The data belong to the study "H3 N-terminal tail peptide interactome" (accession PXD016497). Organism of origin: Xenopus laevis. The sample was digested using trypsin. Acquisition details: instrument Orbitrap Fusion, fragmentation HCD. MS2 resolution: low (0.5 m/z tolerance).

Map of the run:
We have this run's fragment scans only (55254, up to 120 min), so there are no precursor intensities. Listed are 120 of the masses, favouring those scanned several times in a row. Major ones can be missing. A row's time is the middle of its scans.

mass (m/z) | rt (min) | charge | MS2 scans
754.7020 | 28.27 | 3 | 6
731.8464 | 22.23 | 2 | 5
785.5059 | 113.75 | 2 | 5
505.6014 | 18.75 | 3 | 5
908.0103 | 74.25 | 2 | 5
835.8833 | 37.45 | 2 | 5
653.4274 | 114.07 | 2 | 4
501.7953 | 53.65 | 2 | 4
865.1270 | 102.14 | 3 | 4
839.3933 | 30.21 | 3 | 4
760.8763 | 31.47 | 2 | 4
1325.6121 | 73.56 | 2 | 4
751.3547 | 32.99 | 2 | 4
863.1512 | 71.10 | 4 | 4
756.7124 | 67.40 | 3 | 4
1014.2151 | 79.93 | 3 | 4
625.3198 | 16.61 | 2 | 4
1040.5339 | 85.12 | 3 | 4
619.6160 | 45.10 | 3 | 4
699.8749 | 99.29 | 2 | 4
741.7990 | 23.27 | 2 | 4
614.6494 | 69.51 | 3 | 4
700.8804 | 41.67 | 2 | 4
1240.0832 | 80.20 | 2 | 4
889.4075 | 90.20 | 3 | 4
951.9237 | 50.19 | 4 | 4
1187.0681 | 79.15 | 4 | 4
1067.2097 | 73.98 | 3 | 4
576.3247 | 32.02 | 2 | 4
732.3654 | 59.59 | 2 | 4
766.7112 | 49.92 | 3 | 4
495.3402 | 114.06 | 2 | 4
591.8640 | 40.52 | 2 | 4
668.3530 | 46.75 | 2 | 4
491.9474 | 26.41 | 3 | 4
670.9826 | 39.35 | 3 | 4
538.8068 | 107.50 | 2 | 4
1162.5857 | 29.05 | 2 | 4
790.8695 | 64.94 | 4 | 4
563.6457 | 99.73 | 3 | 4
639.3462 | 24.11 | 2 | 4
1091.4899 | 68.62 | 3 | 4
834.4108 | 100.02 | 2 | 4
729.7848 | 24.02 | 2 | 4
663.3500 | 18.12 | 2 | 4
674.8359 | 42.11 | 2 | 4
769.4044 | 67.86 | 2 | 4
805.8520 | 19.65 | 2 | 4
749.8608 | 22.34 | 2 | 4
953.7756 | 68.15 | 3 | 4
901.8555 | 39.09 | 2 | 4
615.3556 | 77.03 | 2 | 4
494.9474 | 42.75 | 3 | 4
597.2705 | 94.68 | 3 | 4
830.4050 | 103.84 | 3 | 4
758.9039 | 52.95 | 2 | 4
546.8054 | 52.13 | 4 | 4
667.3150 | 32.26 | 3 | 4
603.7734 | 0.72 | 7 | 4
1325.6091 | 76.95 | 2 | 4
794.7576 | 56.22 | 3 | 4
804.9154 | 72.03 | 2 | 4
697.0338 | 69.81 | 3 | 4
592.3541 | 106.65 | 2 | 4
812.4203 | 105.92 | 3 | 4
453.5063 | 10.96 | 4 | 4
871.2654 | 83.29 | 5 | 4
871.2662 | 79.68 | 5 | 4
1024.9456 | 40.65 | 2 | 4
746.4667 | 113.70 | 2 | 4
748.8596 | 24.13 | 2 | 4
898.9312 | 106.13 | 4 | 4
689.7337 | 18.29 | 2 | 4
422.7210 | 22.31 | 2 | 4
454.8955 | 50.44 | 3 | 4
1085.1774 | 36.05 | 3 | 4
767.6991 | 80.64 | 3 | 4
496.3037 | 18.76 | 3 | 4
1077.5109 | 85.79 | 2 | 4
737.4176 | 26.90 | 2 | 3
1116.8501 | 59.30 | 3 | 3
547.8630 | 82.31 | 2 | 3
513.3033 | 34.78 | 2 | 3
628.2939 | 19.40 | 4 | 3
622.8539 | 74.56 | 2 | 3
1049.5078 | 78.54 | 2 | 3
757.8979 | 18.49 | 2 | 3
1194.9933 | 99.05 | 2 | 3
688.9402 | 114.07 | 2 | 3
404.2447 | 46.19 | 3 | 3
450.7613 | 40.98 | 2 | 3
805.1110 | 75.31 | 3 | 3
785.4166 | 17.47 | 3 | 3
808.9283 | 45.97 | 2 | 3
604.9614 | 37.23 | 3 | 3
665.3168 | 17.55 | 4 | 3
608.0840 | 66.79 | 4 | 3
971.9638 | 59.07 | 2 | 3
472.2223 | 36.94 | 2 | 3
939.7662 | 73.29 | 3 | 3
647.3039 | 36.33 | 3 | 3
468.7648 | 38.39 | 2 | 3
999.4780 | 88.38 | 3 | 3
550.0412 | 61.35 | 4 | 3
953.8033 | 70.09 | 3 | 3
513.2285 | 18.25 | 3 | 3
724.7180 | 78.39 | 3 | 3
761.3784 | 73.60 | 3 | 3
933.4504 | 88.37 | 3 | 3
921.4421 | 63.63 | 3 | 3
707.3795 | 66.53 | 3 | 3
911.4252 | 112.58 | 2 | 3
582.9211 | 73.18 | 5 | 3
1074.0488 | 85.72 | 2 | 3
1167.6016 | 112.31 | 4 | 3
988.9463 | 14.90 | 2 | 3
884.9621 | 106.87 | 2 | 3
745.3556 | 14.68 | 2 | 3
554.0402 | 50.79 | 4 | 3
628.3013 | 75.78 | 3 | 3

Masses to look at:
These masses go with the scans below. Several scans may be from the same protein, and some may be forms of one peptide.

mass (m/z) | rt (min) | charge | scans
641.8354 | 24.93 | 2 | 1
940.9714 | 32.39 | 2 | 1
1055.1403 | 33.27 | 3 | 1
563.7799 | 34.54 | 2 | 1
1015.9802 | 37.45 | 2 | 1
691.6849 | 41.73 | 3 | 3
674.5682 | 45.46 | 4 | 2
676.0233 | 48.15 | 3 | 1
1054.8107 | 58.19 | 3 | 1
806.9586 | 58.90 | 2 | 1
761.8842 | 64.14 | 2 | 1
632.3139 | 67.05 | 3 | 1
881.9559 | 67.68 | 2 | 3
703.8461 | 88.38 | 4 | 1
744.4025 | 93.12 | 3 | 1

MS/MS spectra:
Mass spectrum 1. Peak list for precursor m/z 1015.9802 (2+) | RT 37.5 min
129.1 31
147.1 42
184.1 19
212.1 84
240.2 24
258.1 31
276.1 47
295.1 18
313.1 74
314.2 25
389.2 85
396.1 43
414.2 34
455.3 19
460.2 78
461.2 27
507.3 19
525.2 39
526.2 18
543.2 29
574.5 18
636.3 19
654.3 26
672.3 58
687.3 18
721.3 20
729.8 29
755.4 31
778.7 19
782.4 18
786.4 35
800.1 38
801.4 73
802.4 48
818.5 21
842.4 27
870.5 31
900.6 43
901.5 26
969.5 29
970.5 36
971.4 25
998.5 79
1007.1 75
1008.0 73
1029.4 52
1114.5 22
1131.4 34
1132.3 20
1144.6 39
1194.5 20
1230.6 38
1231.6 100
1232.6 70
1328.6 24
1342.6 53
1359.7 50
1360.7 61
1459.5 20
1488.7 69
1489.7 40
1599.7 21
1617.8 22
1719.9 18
Ions assigned: 147.1 -> y1, 276.1 -> y2, 389.2 -> y3, 460.2 -> y4, 687.3 -> y6, 801.4 -> y7, 900.6 -> y8, 1029.4 -> y9, 1144.6 -> y10, 1231.6 -> y11, 1359.7 -> y12, 1488.7 -> y13, 1617.8 -> y14, 212.1 -> b2, 313.1 -> b3, 414.2 -> b4, 543.2 -> b5, 672.3 -> b6, 1131.4 -> b10, 1230.6 -> b11, 129.1 -> y1-H2O, 1599.7 -> y14-H2O, 295.1 -> b3-H2O, 396.1 -> b4-H2O, 525.2 -> b5-H2O, 654.3 -> b6-H2O, 782.4 -> b7-H2O, 184.1 -> a2, 1007.1 -> parent-H2O++, 461.2 -> y4 M+1, 802.4 -> y7 M+1, 901.5 -> y8 M+1, 1132.3 -> b10 M+1, 1232.6 -> y11 M+1, 1489.7 -> y13 M+1
Leading candidate: PNTTEEQSDEVNNLALEK (0.99)

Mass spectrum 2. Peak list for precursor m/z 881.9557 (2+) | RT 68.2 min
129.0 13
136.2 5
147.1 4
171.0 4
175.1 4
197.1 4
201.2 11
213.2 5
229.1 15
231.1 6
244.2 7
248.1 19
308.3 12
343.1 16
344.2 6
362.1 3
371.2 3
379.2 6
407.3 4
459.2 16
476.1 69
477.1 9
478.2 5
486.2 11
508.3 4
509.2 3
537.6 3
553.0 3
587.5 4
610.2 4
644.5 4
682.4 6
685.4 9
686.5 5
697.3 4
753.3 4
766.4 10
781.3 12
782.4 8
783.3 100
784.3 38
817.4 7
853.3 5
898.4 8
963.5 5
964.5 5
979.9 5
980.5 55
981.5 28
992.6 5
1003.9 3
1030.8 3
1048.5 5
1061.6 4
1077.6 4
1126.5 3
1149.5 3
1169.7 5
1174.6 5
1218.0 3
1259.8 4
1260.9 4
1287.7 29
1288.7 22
Ions assigned: nothing assigned
Leading candidate: none found

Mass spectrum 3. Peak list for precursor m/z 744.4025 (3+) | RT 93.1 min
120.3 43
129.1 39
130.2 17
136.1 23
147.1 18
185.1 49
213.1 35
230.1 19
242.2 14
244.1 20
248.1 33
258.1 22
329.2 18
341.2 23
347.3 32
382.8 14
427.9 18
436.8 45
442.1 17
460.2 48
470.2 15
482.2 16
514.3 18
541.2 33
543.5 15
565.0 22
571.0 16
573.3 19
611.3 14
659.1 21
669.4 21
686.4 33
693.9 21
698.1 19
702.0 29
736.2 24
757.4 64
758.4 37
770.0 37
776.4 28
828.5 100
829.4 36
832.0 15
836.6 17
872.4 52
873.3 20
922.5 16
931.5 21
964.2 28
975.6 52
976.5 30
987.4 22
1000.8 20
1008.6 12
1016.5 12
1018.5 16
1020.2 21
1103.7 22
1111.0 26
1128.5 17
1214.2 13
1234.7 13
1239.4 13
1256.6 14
Ions assigned: 147.1 -> y1, 248.1 -> y2, 347.3 -> y3, 460.2 -> y4, 573.3 -> y5, 686.4 -> y6, 757.4 -> y7, 828.5 -> y8, 975.6 -> y9, 1103.7 -> y10, 213.1 -> b2, 341.2 -> b3, 470.2 -> b4, 541.2 -> b5, 1128.5 -> b10, 565.0 -> b10++, 1256.6 -> b11, 129.1 -> y1-H2O, 230.1 -> y2-H2O, 329.2 -> y3-H2O, 185.1 -> a2, 669.4 -> b6 or y6-NH3, 758.4 -> y7 M+1, 829.4 -> y8 M+1, 976.5 -> y9 M+1
Leading candidate: VLQEAQTDNEQFAALLLVTK (0.99)

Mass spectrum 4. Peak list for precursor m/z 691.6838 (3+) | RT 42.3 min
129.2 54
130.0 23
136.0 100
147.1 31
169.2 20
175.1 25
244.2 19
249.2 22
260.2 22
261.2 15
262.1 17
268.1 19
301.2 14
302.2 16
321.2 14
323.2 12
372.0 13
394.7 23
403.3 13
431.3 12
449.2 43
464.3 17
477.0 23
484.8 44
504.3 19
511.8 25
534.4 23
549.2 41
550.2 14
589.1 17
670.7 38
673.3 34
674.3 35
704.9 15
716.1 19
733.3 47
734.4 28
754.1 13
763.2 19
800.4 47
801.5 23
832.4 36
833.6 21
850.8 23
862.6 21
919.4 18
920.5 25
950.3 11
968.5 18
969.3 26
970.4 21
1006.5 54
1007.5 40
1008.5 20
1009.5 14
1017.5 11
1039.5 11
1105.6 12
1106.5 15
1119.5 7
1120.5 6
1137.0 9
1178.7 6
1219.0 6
Ions assigned: 175.1 -> y1, 262.1 -> y2, 504.3 -> y4, 733.3 -> y6, 832.4 -> y7, 919.4 -> y8, 1006.5 -> y9, 1105.6 -> y10, 589.1 -> y11++, 763.2 -> y15++, 549.2 -> b4, 800.4 -> b7, 449.2 -> b8++, 968.5 -> b9, 484.8 -> b9++, 534.4 -> b10++, 670.7 -> b13++, 244.2 -> y2-H2O, 302.2 -> b2-H2O, 136.0 -> imm(Y), 550.2 -> b4 M+1, 734.4 -> y6 M+1, 801.5 -> b7 M+1, 1007.5 -> y9 M+1
Leading candidate: YRNDPPGPAVSSVTQELSR (0.99)

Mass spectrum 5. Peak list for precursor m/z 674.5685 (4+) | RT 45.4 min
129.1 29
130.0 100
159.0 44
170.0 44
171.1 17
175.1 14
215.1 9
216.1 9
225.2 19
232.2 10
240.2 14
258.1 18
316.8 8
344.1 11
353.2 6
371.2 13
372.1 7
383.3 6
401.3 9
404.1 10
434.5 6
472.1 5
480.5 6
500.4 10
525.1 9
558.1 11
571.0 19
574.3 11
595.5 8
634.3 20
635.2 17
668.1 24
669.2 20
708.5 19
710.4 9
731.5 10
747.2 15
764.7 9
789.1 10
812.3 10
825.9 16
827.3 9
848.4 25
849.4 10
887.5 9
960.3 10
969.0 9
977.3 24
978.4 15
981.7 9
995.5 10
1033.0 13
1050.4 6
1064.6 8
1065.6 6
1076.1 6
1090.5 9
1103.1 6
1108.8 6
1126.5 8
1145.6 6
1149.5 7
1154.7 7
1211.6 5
Ions assigned: nothing assigned
Leading candidate: no reliable match

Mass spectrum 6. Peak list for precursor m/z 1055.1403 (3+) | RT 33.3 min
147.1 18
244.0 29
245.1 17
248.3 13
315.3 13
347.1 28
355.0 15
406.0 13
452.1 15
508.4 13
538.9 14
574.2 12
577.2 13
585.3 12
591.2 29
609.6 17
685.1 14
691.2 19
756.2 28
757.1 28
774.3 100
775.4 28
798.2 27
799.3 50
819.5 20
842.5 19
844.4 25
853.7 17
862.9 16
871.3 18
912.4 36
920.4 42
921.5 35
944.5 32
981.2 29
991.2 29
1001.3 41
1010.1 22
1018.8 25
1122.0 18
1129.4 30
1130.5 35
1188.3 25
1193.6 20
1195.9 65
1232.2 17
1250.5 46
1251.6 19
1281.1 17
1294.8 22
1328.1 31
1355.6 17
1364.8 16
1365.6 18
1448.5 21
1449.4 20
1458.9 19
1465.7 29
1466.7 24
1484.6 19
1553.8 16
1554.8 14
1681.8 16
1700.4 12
Ions assigned: 147.1 -> y1, 347.1 -> y3, 591.2 -> y5, 819.5 -> y7, 920.4 -> y8, 1193.6 -> y11, 1250.5 -> y12, 1465.7 -> y14, 1195.9 -> y22++, 244.0 -> b2, 774.3 -> b7, 871.3 -> b8, 1129.4 -> b10, 1355.6 -> b12, 1458.9 -> b27++, 756.2 -> b7-H2O, 574.2 -> y5-NH3 or a5, 775.4 -> b7 M+1, 1251.6 -> y12 M+1, 1466.7 -> y14 M+1
Leading candidate: KDNEDTAPEEPEQQSTNGSSVTEVDEVTK (0.99)

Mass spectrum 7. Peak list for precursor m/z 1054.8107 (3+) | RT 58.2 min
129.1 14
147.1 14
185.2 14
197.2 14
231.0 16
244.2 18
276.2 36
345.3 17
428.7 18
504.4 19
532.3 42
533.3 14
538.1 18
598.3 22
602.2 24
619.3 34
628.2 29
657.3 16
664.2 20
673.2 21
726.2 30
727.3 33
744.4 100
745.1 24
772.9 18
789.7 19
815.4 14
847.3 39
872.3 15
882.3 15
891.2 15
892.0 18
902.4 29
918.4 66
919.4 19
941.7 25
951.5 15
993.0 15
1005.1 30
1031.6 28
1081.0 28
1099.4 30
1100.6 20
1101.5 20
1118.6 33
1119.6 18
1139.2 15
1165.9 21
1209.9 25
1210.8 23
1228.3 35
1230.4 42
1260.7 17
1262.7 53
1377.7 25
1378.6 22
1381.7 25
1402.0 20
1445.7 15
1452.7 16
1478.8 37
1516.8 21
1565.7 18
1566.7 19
Ions assigned: 276.2 -> y2, 504.4 -> y4, 619.3 -> y5, 847.3 -> y7, 918.4 -> y8, 1031.6 -> y9, 1118.6 -> y10, 1262.7 -> y12, 1377.7 -> y13, 1478.8 -> y14, 1565.7 -> y15, 1209.9 -> y22++, 602.2 -> b5, 673.2 -> b6, 744.4 -> b7, 1099.4 -> b10, 727.3 -> b7-NH3, 1452.7 -> b13-NH3, 244.2 -> b2 or b4++, 919.4 -> y8 M+1, 1119.6 -> y10 M+1, 1378.6 -> y13 M+1, 1566.7 -> y15 M+1
Leading candidate: KDNEDAAPEELEQQSTN[Deamidated]GSSLAEVDEVTR (0.98)

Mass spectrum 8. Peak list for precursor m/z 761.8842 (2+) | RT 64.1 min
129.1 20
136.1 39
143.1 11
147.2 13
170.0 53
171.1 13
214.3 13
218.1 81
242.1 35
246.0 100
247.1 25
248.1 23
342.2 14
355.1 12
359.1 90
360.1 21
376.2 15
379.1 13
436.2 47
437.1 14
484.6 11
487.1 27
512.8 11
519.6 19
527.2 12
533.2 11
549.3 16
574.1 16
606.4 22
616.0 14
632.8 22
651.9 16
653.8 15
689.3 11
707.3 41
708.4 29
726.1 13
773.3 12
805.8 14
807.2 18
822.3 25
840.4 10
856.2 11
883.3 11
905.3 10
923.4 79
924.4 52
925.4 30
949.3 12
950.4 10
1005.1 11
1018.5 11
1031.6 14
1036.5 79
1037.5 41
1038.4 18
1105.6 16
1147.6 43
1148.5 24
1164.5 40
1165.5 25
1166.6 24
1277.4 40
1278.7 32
Ions assigned: 147.2 -> y1, 248.1 -> y2, 379.1 -> y3, 436.2 -> y4, 549.3 -> y5, 606.4 -> y6, 707.3 -> y7, 822.3 -> y8, 923.4 -> y9, 1036.5 -> y10, 1164.5 -> y11, 1277.4 -> y12, 246.0 -> b2, 359.1 -> b3, 487.1 -> b4, 129.1 -> y1-H2O, 1147.6 -> y11-NH3, 342.2 -> b3-NH3, 218.1 -> a2, 360.1 -> b3 M+1, 437.1 -> y4 M+1, 924.4 -> y9 M+1, 1037.5 -> y10 M+1, 1148.5 -> y11-NH3 M+1, 1165.5 -> y11 M+1
Leading candidate: NMLQITDTGIGMTK (0.99)

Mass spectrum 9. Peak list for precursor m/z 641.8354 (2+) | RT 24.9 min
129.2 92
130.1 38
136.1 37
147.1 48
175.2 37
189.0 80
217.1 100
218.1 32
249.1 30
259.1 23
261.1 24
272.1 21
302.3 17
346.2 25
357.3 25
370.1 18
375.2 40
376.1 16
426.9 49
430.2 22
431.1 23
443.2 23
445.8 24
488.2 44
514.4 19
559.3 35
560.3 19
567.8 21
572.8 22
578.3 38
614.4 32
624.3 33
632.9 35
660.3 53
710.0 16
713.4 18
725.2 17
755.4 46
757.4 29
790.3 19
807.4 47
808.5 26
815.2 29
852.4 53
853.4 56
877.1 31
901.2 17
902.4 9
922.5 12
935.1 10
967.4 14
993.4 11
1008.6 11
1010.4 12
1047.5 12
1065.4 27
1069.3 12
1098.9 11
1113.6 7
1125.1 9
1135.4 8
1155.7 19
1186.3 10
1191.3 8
Ions assigned: 147.1 -> y1, 218.1 -> y2, 346.2 -> y3, 443.2 -> y4, 514.4 -> y5, 755.4 -> y8, 852.4 -> y9, 426.9 -> y9++, 430.2 -> b5, 624.3 -> b7, 1047.5 -> b12-NH3, 129.2 -> b2 or y1-H2O
Leading candidate: AGGPFPPGSAPQAK picked at isotope +1 (0.99)

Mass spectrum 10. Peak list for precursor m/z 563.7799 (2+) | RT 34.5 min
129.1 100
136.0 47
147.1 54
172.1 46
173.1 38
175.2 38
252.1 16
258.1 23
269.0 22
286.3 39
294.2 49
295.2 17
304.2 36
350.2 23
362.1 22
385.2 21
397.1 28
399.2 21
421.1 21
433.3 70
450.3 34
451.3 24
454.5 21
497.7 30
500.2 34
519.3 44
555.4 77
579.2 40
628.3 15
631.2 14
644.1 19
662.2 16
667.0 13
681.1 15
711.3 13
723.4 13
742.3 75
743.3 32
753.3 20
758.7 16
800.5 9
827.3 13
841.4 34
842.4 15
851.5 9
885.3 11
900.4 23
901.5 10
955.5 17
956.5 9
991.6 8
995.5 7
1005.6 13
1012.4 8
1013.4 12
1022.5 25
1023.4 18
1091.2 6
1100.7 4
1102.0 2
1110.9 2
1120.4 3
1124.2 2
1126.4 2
Ions assigned: 147.1 -> y1, 294.2 -> y2, 450.3 -> y4, 579.2 -> y5, 742.3 -> y6, 841.4 -> y7, 955.5 -> y8, 1012.4 -> y9, 172.1 -> b2, 286.3 -> b3, 385.2 -> b4, 129.1 -> y1-H2O, 995.5 -> y9-NH3, 269.0 -> b3-NH3, 258.1 -> a3, 136.0 -> imm(Y), 743.3 -> y6 M+1, 842.4 -> y7 M+1, 956.5 -> y8 M+1
Leading candidate: NGNVYEGVFK (0.99)

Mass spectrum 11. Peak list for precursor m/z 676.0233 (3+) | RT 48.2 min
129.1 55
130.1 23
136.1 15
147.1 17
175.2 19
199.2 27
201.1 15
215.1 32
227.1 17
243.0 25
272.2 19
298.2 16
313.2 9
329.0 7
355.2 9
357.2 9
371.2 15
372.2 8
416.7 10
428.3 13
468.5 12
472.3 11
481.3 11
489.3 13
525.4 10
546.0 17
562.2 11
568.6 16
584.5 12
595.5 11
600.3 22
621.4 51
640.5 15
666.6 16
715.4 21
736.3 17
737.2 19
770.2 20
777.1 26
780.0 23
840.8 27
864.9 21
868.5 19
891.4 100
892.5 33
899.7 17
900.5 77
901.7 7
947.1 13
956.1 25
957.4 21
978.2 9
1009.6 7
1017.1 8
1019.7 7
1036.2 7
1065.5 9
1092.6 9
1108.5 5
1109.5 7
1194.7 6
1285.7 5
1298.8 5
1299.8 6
Ions assigned: 175.2 -> y1, 272.2 -> y2, 428.3 -> y3, 215.1 -> y3++, 715.4 -> y12++, 780.0 -> y13++, 864.9 -> y15++, 900.5 -> y16++, 227.1 -> b2, 298.2 -> b3, 468.5 -> b5, 1065.5 -> b10, 1194.7 -> y10-NH3, 891.4 -> y16-H2O++, 621.4 -> b12-H2O++, 199.2 -> a2, 640.5 -> a7, 136.1 -> imm(Y)
Leading candidate: LLAAVEAFYSPPSHDRPR (0.99)

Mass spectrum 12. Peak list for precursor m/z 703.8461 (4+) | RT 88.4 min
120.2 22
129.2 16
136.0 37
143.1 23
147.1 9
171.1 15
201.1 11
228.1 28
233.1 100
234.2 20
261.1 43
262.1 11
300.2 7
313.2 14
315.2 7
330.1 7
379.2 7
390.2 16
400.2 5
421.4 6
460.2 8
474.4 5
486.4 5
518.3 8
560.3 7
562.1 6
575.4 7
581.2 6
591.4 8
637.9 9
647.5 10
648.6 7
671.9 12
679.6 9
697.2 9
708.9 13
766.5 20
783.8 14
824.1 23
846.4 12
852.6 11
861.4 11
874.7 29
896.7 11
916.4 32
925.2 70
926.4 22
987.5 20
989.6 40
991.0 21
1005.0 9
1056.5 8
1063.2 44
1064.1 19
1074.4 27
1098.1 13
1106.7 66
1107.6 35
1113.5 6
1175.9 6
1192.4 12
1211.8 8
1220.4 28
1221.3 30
Ions assigned: 147.1 -> y1, 390.2 -> y3, 518.3 -> y4, 647.5 -> y5, 766.5 -> y12++, 824.1 -> y13++, 874.7 -> y14++, 925.2 -> y15++, 989.6 -> y16++, 1063.2 -> y17++, 1106.7 -> y18++, 1220.4 -> y21++, 261.1 -> b2, 233.1 -> a2, 460.2 -> a5, 708.9 -> y11++ or y17+++, 120.2 -> imm(F)
Leading candidate: LFIGGLSFETTDDSLREHFEQWGK (0.99)

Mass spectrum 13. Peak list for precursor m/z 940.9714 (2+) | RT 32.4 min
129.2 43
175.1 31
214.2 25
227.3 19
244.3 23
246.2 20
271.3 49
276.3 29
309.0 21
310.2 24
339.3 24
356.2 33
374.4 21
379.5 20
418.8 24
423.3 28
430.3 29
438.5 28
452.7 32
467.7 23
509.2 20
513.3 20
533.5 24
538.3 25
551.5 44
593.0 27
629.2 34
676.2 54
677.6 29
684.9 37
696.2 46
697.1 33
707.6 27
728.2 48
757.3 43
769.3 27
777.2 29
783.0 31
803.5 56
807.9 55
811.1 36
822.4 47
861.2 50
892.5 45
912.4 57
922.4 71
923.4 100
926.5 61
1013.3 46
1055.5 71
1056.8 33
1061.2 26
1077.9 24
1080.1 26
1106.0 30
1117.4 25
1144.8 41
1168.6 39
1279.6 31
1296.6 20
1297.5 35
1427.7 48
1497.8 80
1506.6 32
Ions assigned: 175.1 -> y1, 246.2 -> y2, 374.4 -> y3, 926.5 -> y8, 1055.5 -> y9, 1168.6 -> y10, 1297.5 -> y11, 1497.8 -> y13, 271.3 -> b3, 356.2 -> y3-H2O or a4
Leading candidate: AAQIAEEIESSSQYKAR (0.99)

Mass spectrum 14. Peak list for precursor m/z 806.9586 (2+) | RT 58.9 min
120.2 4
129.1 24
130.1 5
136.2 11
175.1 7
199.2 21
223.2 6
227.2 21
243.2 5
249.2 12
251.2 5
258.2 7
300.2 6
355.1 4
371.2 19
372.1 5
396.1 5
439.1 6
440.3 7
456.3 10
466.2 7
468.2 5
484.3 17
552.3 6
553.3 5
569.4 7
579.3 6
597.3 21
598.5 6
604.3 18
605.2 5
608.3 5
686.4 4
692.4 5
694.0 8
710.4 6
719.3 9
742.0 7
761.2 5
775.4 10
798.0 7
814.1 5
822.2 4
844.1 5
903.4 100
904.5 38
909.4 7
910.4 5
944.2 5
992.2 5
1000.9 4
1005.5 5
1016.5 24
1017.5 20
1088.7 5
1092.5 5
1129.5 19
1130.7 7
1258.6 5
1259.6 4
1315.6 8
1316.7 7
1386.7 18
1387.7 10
Ions assigned: 604.3 -> y5, 719.3 -> y6, 903.4 -> y8, 1016.5 -> y9, 1129.5 -> y10, 1258.6 -> y11, 1315.6 -> y12, 1386.7 -> y13, 694.0 -> y13++, 227.2 -> b2, 355.1 -> b4, 484.3 -> b5, 597.3 -> b6, 710.4 -> b7, 129.1 -> y1-H2O, 466.2 -> b5-H2O, 579.3 -> b6-H2O, 692.4 -> b7-H2O, 199.2 -> a2, 456.3 -> a5, 569.4 -> a6, 798.0 -> parent-H2O++, 598.5 -> b6 M+1, 605.2 -> y5 M+1, 904.5 -> y8 M+1, 1130.7 -> y10 M+1, 1259.6 -> y11 M+1, 1316.7 -> y12 M+1, 1387.7 -> y13 M+1
Leading candidate: LLAGELLPSDGMIRK (0.99)

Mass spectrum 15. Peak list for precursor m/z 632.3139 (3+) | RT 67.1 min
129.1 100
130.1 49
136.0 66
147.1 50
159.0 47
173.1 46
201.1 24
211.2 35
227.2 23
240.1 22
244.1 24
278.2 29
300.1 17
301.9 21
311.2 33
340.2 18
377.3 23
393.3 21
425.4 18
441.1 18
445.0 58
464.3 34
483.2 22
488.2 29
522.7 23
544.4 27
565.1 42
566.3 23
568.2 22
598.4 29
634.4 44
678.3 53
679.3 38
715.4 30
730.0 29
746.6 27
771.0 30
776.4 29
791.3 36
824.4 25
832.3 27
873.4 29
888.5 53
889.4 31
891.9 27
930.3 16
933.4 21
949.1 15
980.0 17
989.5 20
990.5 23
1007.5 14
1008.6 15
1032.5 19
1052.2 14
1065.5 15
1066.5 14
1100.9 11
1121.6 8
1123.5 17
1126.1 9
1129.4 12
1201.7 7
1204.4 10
Ions assigned: 147.1 -> y1, 278.2 -> y2, 464.3 -> y3, 565.1 -> y4, 678.3 -> y5, 791.3 -> y6, 888.5 -> y7, 445.0 -> y7++, 201.1 -> b2, 715.4 -> b6, 1007.5 -> b8, 129.1 -> y1-H2O, 311.2 -> b3-H2O, 441.1 -> b4-NH3, 568.2 -> b5-H2O, 989.5 -> b8-H2O, 173.1 -> a2, 136.0 -> imm(Y), 159.0 -> imm(W), 889.4 -> y7 M+1
Leading candidate: EAQEKEYEPLLTWMK (0.99)

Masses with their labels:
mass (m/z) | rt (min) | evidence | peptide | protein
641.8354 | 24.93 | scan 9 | AGGPFPPGSAPQAK picked at isotope +1 | cherp.L
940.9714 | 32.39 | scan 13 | AAQIAEEIESSSQYKAR | atxn2.L
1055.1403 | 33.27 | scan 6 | KDNEDTAPEEPEQQSTNGSSVTEVDEVTK | a variant or close relative of abcf2.S
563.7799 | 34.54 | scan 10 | NGNVYEGVFK | atxn2.L
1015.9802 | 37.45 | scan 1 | PNTTEEQSDEVNNLALEK | ncdn
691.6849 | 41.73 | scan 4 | YRNDPPGPAVSSVTQELSR | skiv2l.L
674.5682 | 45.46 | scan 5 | unknown | -
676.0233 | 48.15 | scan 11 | LLAAVEAFYSPPSHDRPR | cherp.L
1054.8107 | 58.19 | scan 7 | KDNEDAAPEELEQQSTN[Deamidated]GSSLAEVDEVTR | abcf2.S
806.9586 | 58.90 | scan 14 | LLAGELLPSDGMIRK | abcf2.S
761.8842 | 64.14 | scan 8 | NMLQITDTGIGMTK | hsp90b1.S
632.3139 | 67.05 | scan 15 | EAQEKEYEPLLTWMK | hsp90b1.S
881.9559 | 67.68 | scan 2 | unknown | -
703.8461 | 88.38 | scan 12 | LFIGGLSFETTDDSLREHFEQWGK | Heterogeneous nuclear ribonucleoprotein A3 homolog 1 (P51968)
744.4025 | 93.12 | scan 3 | VLQEAQTDNEQFAALLLVTK | ncdn

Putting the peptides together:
- Scans 1 and 3: 2 peptides of Neurochondrin (ncdn, Q640K1). These scans cover residues 2-19 and 23-42 of its 720 residues.
- Scans 6, 7 and 14: 3 peptides of ATP-binding cassette sub-family F member 2 (abcf2.S, A0A8J0SYL0) or of its close relatives.
- Scans 8 and 15: 2 peptides of Endoplasmin (hsp90b1.S, Q6PAE3). These scans cover residues 143-156 and 608-622 of its 805 residues.
- Scans 9 and 11: 2 peptides of Calcium homeostasis endoplasmic reticulum protein (cherp.L, Q68F05). These scans cover residues 680-697 and 910-923 of its 933 residues.
- Scans 10 and 13: 2 peptides of Ataxin 2 L homeolog isoform X1 (atxn2.L, A0A8J0ULM0). These scans cover residues 75-84 and 236-252 of its 1082 residues.